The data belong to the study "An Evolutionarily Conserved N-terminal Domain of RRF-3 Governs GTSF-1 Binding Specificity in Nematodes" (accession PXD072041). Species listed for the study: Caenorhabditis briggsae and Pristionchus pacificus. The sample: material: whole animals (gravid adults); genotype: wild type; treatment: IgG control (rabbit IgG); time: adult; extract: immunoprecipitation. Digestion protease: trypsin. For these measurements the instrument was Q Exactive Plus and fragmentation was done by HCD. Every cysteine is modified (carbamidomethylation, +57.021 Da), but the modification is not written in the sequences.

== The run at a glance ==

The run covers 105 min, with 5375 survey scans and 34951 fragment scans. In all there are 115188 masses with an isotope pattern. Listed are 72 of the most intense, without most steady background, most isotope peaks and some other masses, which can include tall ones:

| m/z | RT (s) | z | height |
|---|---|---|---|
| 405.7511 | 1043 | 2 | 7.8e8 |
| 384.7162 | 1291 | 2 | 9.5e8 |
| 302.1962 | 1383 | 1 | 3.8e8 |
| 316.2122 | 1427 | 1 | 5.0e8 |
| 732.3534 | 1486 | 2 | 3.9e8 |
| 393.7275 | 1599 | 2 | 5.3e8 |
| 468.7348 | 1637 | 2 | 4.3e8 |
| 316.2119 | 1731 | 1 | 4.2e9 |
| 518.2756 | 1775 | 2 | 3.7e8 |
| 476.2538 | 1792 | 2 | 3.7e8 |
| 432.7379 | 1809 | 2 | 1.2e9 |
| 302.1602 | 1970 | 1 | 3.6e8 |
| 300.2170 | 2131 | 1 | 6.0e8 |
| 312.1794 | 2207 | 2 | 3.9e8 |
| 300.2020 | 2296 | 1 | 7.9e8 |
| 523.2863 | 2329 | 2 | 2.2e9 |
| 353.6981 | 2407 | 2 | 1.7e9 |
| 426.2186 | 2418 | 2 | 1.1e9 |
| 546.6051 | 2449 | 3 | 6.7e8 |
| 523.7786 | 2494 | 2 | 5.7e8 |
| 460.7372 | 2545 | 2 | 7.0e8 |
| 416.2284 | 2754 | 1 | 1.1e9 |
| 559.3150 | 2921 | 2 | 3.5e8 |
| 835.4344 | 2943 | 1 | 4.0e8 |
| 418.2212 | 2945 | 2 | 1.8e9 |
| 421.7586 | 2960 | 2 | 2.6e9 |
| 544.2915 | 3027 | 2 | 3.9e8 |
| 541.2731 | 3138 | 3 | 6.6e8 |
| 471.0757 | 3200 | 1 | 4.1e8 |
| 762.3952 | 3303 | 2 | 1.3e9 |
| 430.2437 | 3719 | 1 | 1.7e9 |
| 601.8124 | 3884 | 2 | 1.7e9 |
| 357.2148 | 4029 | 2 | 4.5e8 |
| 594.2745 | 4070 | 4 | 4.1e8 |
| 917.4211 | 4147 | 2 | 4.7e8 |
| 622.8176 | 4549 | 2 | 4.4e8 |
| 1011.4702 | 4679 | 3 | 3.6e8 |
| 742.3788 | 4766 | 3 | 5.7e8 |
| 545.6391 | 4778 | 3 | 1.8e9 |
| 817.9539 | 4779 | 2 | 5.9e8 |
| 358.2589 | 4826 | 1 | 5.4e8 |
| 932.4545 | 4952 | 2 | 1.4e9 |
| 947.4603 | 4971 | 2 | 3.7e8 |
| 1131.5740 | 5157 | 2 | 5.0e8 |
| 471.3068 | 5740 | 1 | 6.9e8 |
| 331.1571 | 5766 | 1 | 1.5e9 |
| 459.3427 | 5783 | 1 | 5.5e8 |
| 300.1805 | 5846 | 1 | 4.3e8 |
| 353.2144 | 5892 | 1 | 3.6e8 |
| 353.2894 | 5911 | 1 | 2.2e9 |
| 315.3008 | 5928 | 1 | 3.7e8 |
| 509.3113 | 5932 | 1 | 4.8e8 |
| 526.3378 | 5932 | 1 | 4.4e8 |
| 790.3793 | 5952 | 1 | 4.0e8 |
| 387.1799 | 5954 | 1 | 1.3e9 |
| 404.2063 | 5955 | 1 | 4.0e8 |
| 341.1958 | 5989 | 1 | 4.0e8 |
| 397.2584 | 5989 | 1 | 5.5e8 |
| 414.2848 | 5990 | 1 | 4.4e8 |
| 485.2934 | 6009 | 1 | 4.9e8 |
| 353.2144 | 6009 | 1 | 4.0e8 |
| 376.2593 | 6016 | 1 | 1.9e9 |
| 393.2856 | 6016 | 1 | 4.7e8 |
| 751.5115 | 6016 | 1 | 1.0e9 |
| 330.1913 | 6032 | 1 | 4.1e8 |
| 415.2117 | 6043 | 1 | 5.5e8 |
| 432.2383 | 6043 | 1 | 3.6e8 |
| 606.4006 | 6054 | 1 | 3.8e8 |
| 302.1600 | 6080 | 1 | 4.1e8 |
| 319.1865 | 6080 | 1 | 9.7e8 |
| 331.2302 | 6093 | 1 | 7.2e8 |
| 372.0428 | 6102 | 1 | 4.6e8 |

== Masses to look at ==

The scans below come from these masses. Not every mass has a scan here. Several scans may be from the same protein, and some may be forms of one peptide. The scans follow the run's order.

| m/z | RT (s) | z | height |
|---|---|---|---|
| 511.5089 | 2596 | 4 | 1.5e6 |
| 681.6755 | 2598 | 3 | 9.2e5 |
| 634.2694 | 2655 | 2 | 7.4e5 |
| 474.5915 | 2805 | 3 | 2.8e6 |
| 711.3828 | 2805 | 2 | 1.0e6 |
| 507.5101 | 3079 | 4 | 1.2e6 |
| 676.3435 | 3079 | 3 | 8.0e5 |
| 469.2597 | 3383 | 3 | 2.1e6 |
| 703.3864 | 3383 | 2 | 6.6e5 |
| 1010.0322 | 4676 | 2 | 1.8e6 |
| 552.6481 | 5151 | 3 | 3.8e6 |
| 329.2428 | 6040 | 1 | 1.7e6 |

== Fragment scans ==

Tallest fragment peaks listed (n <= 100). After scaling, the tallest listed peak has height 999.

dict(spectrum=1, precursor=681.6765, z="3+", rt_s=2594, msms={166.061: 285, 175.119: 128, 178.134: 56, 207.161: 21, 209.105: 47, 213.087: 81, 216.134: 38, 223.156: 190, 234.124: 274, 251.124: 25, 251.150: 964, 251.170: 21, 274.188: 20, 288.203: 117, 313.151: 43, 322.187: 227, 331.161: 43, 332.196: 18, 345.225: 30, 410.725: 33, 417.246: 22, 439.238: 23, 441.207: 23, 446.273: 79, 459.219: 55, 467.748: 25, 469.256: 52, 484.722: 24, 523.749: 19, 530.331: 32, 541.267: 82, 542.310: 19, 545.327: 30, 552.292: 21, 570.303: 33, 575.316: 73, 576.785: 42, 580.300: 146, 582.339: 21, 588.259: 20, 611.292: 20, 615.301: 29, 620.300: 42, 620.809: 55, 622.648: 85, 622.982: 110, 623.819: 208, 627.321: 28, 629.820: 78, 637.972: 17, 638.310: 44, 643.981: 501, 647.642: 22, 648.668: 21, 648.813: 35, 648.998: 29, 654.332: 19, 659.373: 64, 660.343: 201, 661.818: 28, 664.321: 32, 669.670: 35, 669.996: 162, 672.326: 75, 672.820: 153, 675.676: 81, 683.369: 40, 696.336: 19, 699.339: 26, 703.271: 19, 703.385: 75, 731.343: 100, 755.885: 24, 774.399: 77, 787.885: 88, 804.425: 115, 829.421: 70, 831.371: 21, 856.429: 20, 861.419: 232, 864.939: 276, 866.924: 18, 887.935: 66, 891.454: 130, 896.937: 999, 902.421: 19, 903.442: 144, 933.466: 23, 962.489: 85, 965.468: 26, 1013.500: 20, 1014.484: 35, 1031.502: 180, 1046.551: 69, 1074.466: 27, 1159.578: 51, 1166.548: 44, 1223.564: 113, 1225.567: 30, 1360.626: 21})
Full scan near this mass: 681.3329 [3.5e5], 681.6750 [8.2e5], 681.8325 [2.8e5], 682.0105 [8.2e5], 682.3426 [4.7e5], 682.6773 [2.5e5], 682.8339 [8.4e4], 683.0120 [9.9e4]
Identified fragments: 175.119 y1, 274.188 y2, 345.225 y3, 446.273 y4, 575.316 y5, 804.425 y7, 891.454 y8, 962.489 y9, 1166.548 y11, 1223.564 y12, 1360.626 y13, 731.343 y14^2, 787.885 y15^2, 861.419 y16^2, 896.937 y17^2, 965.468 y18^2, 643.981 y18^3, 251.150 b2, 322.187 b3, 469.256 b4, 582.339 b5, 410.725 b7^2, 439.238 b8^2, 467.748 b9^2, 541.267 b10^2, 576.785 b11^2, 620.300 b12^2, 1159.578 y12-CH4SO, 699.339 y14-CH4SO^2, 755.885 y15-CH4SO^2, 829.421 y16-CH4SO^2, 864.939 y17-CH4SO^2, 887.935 y17-H2O^2, 933.466 y18-CH4SO^2, 611.292 b12-H2O^2, 661.818 b13-H2O^2, 223.156 a2, 660.343 p-CH4SO^3, 675.676 p-H2O^3, 209.105 int(HA), 332.196 int(AFI)
Match: LHAFITHGGM(ox)ASTQETAVR, probability 99%

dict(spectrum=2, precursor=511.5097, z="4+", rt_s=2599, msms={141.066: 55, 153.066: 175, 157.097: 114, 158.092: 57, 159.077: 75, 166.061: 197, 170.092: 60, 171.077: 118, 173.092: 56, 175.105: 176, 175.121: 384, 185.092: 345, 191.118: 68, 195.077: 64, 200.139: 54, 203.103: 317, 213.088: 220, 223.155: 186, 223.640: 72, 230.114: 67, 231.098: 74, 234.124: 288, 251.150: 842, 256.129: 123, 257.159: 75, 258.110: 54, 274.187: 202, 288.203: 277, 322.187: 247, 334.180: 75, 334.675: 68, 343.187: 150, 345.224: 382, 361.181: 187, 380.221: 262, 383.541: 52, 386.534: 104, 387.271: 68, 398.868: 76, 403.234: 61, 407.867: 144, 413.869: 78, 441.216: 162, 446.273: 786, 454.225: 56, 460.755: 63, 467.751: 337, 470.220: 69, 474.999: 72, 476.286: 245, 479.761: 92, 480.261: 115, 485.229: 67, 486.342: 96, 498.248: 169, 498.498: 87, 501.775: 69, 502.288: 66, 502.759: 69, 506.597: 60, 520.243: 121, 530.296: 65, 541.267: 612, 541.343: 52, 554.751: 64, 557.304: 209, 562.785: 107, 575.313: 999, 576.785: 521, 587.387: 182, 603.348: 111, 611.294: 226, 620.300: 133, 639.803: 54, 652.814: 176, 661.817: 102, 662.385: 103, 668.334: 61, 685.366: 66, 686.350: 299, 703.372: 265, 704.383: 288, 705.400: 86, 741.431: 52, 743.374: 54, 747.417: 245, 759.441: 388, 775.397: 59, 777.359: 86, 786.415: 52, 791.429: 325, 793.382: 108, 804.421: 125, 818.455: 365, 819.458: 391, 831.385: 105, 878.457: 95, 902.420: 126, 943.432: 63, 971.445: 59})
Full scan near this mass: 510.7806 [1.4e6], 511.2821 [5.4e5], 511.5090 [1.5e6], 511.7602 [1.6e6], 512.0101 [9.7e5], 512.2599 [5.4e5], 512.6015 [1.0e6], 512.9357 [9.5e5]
The same neutral mass as scan 1, at another charge and at about the same time. Recurring here: that scan's b11^2, b12^2, y1, y2, y3, y4, y5 and y7.
Identified fragments: 175.121 y1, 274.187 y2, 345.224 y3, 446.273 y4, 223.640 y4^2, 575.313 y5, 703.372 y6, 804.421 y7, 251.150 b2, 322.187 b3, 467.751 b9^2, 541.267 b10^2, 361.181 b10^3, 576.785 b11^2, 620.300 b12^2, 413.869 b12^3, 158.092 y1-NH3, 257.159 y2-NH3, 557.304 y5-H2O, 685.366 y6-H2O, 686.350 y6-NH3, 343.187 y6-H2O^2, 786.415 y7-H2O, 611.294 b12-H2O^2, 661.817 b13-H2O^2, 223.155 a2, 141.066 int(AS-H2O), 159.077 int(AS), 173.092 int(TA), 213.088 int(ET-H2O), 230.114 int(TQ), 231.098 int(ET), 258.110 int(QE)
Match: LHAFITHGGM(ox)ASTQETAVR, probability 99%
Another precursor seems to contribute: TTACTVVLR [z=2] - 203.103 b2, 288.203 y2, 387.271 y3, 486.342 y4, 587.387 y5, 747.417 y6, 818.455 y7

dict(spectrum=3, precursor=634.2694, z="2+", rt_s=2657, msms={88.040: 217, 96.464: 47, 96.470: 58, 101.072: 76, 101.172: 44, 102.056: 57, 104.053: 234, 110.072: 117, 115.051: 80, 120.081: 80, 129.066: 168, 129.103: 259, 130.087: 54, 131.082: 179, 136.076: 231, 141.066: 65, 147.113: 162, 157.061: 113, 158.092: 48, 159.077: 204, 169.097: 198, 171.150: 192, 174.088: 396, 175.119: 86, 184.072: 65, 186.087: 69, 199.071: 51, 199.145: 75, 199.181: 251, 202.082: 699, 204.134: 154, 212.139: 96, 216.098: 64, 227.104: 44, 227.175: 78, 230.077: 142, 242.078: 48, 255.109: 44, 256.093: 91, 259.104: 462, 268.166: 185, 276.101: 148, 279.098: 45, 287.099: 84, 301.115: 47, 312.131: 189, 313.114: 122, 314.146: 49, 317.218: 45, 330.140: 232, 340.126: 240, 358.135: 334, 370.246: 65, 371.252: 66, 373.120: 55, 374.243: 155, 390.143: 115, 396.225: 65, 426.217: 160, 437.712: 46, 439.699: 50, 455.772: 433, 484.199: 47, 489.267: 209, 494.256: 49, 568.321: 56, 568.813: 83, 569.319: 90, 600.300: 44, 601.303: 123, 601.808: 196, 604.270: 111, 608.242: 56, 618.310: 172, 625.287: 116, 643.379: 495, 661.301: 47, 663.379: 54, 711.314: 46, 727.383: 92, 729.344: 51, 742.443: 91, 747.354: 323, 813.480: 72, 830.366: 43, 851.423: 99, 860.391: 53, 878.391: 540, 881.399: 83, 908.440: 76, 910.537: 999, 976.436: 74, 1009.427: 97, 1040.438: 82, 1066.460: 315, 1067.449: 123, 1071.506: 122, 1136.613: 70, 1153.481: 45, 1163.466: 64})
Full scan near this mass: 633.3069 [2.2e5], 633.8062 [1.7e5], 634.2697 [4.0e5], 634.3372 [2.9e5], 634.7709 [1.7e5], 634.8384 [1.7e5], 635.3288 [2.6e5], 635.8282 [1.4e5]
Identified fragments: 147.113 y1, 204.134 y2, 317.218 y3, 374.243 y4, 489.267 y5, 618.310 y6, 747.354 y7, 878.391 y8, 439.699 y8^2, 1009.427 y9, 1066.460 y10, 1153.481 y11, 202.082 b2, 259.104 b3, 390.143 b4, 129.103 y1-H2O, 130.087 y1-NH3, 600.300 y6-H2O, 729.344 y7-H2O, 860.391 y8-H2O, 184.072 b2-H2O, 242.078 b3-NH3, 373.120 b4-NH3, 174.088 a2, 276.101 int(SGM), 102.056 imm. E, 104.053 imm. M
Match: NSGMMEEN(deam)GLGK, probability 99%

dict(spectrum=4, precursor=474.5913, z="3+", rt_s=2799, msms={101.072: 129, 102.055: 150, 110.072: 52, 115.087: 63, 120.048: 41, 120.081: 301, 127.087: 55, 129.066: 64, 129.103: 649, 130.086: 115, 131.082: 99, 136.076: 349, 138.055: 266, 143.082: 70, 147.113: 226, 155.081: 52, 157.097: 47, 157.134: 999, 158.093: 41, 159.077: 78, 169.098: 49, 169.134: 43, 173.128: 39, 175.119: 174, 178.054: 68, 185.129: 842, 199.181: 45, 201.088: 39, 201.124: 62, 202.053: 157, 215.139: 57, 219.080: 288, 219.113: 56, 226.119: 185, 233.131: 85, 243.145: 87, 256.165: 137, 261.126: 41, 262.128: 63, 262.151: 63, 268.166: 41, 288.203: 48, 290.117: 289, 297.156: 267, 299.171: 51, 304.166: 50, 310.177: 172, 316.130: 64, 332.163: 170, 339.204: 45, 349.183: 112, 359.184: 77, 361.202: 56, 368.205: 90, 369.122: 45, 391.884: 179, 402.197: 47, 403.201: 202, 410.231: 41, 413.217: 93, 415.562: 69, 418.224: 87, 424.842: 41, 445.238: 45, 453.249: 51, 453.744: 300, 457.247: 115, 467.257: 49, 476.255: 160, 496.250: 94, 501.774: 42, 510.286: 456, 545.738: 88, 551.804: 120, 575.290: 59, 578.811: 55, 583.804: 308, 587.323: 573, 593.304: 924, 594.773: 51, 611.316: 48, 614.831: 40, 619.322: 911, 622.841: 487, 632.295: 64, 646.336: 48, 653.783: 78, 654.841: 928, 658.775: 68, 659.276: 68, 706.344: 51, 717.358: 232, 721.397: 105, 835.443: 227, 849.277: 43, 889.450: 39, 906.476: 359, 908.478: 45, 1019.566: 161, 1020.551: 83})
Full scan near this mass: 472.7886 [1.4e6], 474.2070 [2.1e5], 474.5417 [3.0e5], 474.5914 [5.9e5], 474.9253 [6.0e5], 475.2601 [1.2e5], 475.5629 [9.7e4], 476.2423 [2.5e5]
Identified fragments: 175.119 y1, 262.151 y2, 349.183 y3, 496.250 y4, 593.304 y5, 297.156 y5^2, 721.397 y6, 361.202 y6^2, 835.443 y7, 418.224 y7^2, 906.476 y8, 453.744 y8^2, 1019.566 y9, 510.286 y9^2, 583.804 y10^2, 619.322 y11^2, 413.217 y11^3, 654.841 y12^2, 185.129 b2, 256.165 b3, 403.201 b4, 587.323 b6, 158.093 y1-NH3, 575.290 y5-H2O, 889.450 y8-NH3, 501.774 y9-NH3^2, 551.804 y10-CH4SO^2, 622.841 y12-CH4SO^2, 339.204 b4-CH4SO, 157.134 a2, 115.087 int(AA-CO), 143.082 int(AA), 219.080 int(AM(ox)), 233.131 int(M(ox)I-CO), 243.145 int(NK), 261.126 int(M(ox)I), 290.117 int(AAM(ox)), 299.171 int(IAN), 332.163 int(AM(ox)I), 120.081 imm. F
Match: IAAM(ox)IANKPFSSR, probability 99%

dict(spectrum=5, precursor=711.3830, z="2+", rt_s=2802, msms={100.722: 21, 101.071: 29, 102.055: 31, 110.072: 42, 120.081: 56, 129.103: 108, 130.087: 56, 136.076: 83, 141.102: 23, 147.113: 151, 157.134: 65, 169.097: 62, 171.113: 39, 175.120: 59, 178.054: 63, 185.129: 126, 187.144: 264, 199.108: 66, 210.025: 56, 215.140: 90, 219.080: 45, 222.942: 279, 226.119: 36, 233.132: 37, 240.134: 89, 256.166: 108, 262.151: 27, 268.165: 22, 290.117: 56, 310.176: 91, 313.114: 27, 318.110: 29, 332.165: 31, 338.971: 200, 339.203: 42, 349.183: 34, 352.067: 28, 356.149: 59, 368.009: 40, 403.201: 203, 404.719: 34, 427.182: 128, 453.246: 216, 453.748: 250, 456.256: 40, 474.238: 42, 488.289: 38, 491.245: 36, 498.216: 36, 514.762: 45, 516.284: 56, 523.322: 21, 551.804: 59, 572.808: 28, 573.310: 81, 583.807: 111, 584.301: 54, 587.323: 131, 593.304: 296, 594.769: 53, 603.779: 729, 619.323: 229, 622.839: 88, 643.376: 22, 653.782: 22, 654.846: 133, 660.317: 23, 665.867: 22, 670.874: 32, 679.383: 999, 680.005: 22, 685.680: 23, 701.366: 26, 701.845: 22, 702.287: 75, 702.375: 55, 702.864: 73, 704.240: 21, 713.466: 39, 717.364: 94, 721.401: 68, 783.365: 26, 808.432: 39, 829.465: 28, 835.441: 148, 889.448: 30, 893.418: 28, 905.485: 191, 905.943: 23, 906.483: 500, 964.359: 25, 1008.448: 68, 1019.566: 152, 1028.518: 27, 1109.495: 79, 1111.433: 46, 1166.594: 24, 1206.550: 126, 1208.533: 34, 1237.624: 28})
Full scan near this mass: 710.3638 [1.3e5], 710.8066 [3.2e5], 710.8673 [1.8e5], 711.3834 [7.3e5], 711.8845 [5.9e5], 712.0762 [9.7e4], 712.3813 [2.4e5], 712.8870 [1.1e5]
Same neutral mass as scan 4, at another charge and at about the same time. Recurring here: scan 4's y6, y7, y8, y8^2, y9, y10^2, y11^2 and y12^2.
Identified fragments: 175.120 y1, 262.151 y2, 349.183 y3, 593.304 y5, 721.401 y6, 835.441 y7, 906.483 y8, 453.748 y8^2, 1019.566 y9, 1166.594 y10, 583.807 y10^2, 1237.624 y11, 619.323 y11^2, 654.846 y12^2, 185.129 b2, 256.166 b3, 403.201 b4, 516.284 b5, 587.323 b6, 701.366 b7, 829.465 b8, 889.448 y8-NH3, 551.804 y10-CH4SO^2, 622.839 y12-CH4SO^2, 339.203 b4-CH4SO, 523.322 b6-CH4SO, 157.134 a2, 488.289 a5, 679.383 p-CH4SO^2, 702.375 p-H2O^2, 702.864 p-NH3^2, 290.117 int(AAM(ox)), 332.165 int(AM(ox)I), 120.081 imm. F
Match: IAAM(ox)IANKPFSSR, probability 99%

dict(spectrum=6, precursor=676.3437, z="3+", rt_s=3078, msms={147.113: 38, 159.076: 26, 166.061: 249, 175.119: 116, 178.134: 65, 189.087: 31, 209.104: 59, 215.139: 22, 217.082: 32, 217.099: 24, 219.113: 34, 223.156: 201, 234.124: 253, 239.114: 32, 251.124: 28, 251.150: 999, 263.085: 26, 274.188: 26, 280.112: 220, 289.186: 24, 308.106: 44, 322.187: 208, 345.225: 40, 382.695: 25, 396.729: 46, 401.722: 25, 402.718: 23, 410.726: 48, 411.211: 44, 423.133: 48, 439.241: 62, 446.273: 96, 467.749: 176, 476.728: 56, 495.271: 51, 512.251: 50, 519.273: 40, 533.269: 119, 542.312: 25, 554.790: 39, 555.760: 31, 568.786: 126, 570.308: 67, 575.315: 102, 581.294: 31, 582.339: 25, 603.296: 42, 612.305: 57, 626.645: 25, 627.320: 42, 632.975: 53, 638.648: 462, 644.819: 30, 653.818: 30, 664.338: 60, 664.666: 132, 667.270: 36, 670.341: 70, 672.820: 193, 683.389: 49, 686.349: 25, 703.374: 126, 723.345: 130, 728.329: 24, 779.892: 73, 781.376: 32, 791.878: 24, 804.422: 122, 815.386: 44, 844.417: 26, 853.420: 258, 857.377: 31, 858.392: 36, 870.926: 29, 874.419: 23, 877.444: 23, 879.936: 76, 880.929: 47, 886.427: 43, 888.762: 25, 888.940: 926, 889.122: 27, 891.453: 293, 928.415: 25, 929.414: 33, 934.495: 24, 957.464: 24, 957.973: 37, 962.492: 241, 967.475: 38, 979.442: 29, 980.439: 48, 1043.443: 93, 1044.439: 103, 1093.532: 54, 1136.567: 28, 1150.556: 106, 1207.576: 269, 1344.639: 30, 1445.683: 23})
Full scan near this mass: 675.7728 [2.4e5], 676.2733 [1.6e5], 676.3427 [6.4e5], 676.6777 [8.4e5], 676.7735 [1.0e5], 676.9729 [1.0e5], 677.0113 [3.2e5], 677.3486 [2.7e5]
Relative to scan 1, the neutral mass is about 16.00 Da lighter. The peaks in common include that scan's y1, y2, y3, y4, y5, y7, y8 and y9. Moved by the same mass, divided by the ion's charge: that scan's b10^2 to 533.269, b11^2 to 568.786, b12^2 to 612.305, y11 to 1150.556, y12 to 1207.576.
Identified fragments: 175.119 y1, 274.188 y2, 345.225 y3, 446.273 y4, 575.315 y5, 703.374 y6, 804.422 y7, 402.718 y7^2, 891.453 y8, 962.492 y9, 1093.532 y10, 1150.556 y11, 1207.576 y12, 1344.639 y13, 672.820 y13^2, 1445.683 y14, 723.345 y14^2, 779.892 y15^2, 853.420 y16^2, 888.940 y17^2, 957.464 y18^2, 638.648 y18^3, 251.150 b2, 322.187 b3, 582.339 b5, 683.389 b6, 410.726 b7^2, 439.241 b8^2, 934.495 b9, 467.749 b9^2, 533.269 b10^2, 1136.567 b11, 568.786 b11^2, 612.305 b12^2, 686.349 y6-NH3, 844.417 y16-H2O^2, 879.936 y17-H2O^2, 401.722 b7-H2O^2, 603.296 b12-H2O^2, 653.818 b13-H2O^2, 223.156 a2, 670.341 p-H2O^3, 159.076 int(AS), 189.087 int(ST), 209.104 int(HA), 215.139 int(IT), 219.113 int(AF), 239.114 int(TH), 957.973 y18^2 iso1
Match: LHAFITHGGMASTQETAVR, probability 99%

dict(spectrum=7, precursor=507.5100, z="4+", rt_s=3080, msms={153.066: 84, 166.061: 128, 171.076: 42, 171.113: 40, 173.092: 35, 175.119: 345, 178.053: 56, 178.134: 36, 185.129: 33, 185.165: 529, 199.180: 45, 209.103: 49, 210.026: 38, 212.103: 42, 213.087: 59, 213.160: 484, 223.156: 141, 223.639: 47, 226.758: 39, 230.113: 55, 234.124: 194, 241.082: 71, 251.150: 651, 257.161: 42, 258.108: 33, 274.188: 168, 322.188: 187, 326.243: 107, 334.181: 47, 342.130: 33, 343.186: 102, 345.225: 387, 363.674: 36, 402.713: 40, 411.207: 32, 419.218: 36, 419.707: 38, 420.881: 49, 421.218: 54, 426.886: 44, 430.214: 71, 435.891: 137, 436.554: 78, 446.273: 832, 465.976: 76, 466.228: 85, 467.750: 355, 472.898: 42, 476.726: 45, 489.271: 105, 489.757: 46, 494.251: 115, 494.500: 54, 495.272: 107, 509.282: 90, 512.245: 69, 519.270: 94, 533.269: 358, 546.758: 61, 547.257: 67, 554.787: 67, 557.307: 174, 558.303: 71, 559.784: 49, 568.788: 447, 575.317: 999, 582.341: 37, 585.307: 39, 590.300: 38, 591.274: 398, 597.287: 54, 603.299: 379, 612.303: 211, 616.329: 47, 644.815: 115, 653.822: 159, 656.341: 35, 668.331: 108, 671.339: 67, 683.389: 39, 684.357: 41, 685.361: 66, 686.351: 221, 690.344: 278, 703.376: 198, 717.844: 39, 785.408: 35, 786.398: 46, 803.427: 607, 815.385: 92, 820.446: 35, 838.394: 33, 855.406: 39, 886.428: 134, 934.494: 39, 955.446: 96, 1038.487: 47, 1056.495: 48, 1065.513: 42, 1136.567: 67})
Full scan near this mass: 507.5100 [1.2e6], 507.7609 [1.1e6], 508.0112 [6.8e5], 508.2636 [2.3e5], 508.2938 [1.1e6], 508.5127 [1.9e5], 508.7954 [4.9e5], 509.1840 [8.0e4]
The same neutral mass as scan 6, in a different charge state and at about the same time. Recurring here: scan 6's b12^2, y1, y2, y3, y4, y5, y6 and y7^2.
Identified fragments: 175.119 y1, 274.188 y2, 345.225 y3, 446.273 y4, 223.639 y4^2, 575.317 y5, 703.376 y6, 402.713 y7^2, 251.150 b2, 322.188 b3, 582.341 b5, 683.389 b6, 820.446 b7, 934.494 b9, 467.750 b9^2, 533.269 b10^2, 1136.567 b11, 568.788 b11^2, 612.303 b12^2, 257.161 y2-NH3, 557.307 y5-H2O, 685.361 y6-H2O, 686.351 y6-NH3, 343.186 y6-H2O^2, 559.784 b11-H2O^2, 603.299 b12-H2O^2, 653.822 b13-H2O^2, 223.156 a2, 171.113 int(AV), 173.092 int(TA), 209.103 int(HA), 212.103 int(TQ-H2O), 230.113 int(TQ), 258.108 int(QE)
Match: LHAFITHGGMASTQETAVR, probability 99%

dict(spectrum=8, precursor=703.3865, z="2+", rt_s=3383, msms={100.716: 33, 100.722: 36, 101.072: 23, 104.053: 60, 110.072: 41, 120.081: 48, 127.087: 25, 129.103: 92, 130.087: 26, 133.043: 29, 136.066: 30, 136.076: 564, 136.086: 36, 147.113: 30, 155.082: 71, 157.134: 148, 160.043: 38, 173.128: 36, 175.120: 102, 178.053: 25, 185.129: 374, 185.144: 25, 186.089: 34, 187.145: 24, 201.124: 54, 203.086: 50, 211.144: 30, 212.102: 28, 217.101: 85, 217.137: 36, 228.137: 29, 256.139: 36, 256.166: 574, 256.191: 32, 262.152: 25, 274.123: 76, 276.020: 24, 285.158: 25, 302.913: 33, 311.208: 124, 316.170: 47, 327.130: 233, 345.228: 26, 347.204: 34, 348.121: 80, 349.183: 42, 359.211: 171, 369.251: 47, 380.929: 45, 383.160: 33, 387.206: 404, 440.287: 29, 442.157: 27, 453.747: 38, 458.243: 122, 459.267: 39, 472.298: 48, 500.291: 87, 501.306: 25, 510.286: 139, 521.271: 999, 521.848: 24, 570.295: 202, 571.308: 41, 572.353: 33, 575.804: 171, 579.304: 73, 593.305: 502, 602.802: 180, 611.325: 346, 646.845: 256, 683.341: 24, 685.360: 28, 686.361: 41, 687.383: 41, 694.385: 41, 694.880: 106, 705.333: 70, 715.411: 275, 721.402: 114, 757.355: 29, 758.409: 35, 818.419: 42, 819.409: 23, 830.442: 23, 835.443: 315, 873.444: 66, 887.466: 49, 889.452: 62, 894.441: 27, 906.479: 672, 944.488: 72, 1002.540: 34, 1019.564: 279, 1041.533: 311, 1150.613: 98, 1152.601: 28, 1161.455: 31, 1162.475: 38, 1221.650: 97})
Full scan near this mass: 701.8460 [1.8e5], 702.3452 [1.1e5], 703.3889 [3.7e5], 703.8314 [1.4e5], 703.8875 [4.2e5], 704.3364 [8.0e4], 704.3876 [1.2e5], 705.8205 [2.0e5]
Against scan 5, the neutral mass is about 15.99 Da lighter. Shared peaks include that scan's y2, y3, y5, y6, y7, y8, y8^2 and y9. Moved by the same mass, divided by the ion's charge: scan 5's b4 to 387.206, b5 to 500.291, y10 to 1150.613, y10^2 to 575.804, y11 to 1221.650.
Identified fragments: 175.120 y1, 262.152 y2, 349.183 y3, 593.305 y5, 721.402 y6, 835.443 y7, 906.479 y8, 453.747 y8^2, 1019.564 y9, 510.286 y9^2, 1150.613 y10, 575.804 y10^2, 1221.650 y11, 611.325 y11^2, 646.845 y12^2, 185.129 b2, 256.166 b3, 387.206 b4, 500.291 b5, 818.419 y7-NH3, 889.452 y8-NH3, 1002.540 y9-NH3, 157.134 a2, 359.211 a4, 472.298 a5, 694.385 p-H2O^2, 186.089 int(AN), 203.086 int(AM), 274.123 int(AAM), 316.170 int(AMI), 104.053 imm. M, 120.081 imm. F
Match: IAAMIANKPFSSR, probability 99%

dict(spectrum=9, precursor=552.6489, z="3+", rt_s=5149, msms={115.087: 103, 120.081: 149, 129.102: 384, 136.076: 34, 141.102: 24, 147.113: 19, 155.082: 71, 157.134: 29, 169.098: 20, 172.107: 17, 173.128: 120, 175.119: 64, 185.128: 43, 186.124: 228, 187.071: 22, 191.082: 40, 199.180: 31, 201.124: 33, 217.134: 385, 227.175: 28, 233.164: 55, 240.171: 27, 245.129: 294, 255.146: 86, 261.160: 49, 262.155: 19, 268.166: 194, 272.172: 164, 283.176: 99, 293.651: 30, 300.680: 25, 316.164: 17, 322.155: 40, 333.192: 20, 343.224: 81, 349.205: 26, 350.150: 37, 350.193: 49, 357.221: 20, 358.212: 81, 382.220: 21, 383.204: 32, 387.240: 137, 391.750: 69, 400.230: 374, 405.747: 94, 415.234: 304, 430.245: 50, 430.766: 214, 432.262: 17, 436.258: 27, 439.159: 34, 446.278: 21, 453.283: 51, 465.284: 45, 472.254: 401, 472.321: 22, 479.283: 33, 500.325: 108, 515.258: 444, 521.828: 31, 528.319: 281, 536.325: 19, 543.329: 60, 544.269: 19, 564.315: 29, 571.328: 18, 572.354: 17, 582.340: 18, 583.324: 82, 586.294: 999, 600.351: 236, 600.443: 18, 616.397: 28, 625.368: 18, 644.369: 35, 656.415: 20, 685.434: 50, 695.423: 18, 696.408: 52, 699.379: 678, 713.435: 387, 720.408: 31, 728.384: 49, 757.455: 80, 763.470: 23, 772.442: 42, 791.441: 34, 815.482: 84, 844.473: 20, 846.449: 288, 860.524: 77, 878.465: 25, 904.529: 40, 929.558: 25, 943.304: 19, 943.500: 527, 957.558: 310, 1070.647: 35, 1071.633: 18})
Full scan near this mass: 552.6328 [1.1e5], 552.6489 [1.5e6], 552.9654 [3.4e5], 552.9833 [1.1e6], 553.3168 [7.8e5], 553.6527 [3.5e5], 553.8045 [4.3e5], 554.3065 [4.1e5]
Identified fragments: 175.119 y1, 272.172 y2, 400.230 y3, 515.258 y4, 586.294 y5, 293.651 y5^2, 699.379 y6, 350.193 y6^2, 846.449 y7, 943.500 y8, 472.254 y8^2, 186.124 b2, 283.176 b3, 453.283 b5, 600.351 b6, 300.680 b6^2, 713.435 b7, 357.221 b7^2, 405.747 b8^2, 957.558 b9, 479.283 b9^2, 1070.647 b10, 255.146 y2-NH3, 382.220 y3-H2O, 383.204 y3-NH3, 791.441 y14-NH3^2, 169.098 b2-NH3, 436.258 b5-NH3, 582.340 b6-H2O, 583.324 b6-NH3, 695.423 b7-H2O, 696.408 b7-NH3, 572.354 a6, 929.558 a9, 155.082 int(PG), 157.134 int(LA-CO), 185.128 int(LA), 187.071 int(AD), 217.134 int(PF-CO), 233.164 int(LF-CO), 245.129 int(PF), 261.160 int(LF), 268.166 int(PGL), 358.212 int(FIP), 415.234 int(PGLF), 528.319 int(PGLFI), 625.368 int(PGLFIP), 120.081 imm. F
Match: GKPGLFIPFLADQPR, probability 99%

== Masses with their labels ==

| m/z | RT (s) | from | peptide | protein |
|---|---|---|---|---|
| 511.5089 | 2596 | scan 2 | LHAFITHGGM(ox)ASTQETAVR | glucuronosyltransferase (A0A2A6CVU3) |
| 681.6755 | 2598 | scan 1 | LHAFITHGGM(ox)ASTQETAVR | glucuronosyltransferase (A0A2A6CVU3) |
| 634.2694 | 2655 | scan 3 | NSGMMEEN(deam)GLGK | glucuronosyltransferase (A0A2A6CVU3) |
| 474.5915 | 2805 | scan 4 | IAAM(ox)IANKPFSSR | glucuronosyltransferase (A0A2A6CVU3) |
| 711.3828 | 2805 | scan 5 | IAAM(ox)IANKPFSSR | glucuronosyltransferase (A0A2A6CVU3) |
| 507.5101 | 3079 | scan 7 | LHAFITHGGMASTQETAVR | glucuronosyltransferase (A0A2A6CVU3) |
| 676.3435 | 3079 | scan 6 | LHAFITHGGMASTQETAVR | glucuronosyltransferase (A0A2A6CVU3) |
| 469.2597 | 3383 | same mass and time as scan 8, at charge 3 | IAAMIANKPFSSR | glucuronosyltransferase (A0A2A6CVU3) |
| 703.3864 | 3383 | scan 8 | IAAMIANKPFSSR | glucuronosyltransferase (A0A2A6CVU3) |
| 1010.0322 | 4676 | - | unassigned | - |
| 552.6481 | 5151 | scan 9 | GKPGLFIPFLADQPR | glucuronosyltransferase (A0A2A6CVU3) |
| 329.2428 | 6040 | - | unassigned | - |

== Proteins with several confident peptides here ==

- Scans 1, 2, 3, 4, 5, 6, 7, 8 and 9: 4 peptides of glucuronosyltransferase (WBGene00092700, A0A2A6CVU3, Pristionchus pacificus). These scans cover residues 864-909 and 942-954 of its 1025 residues.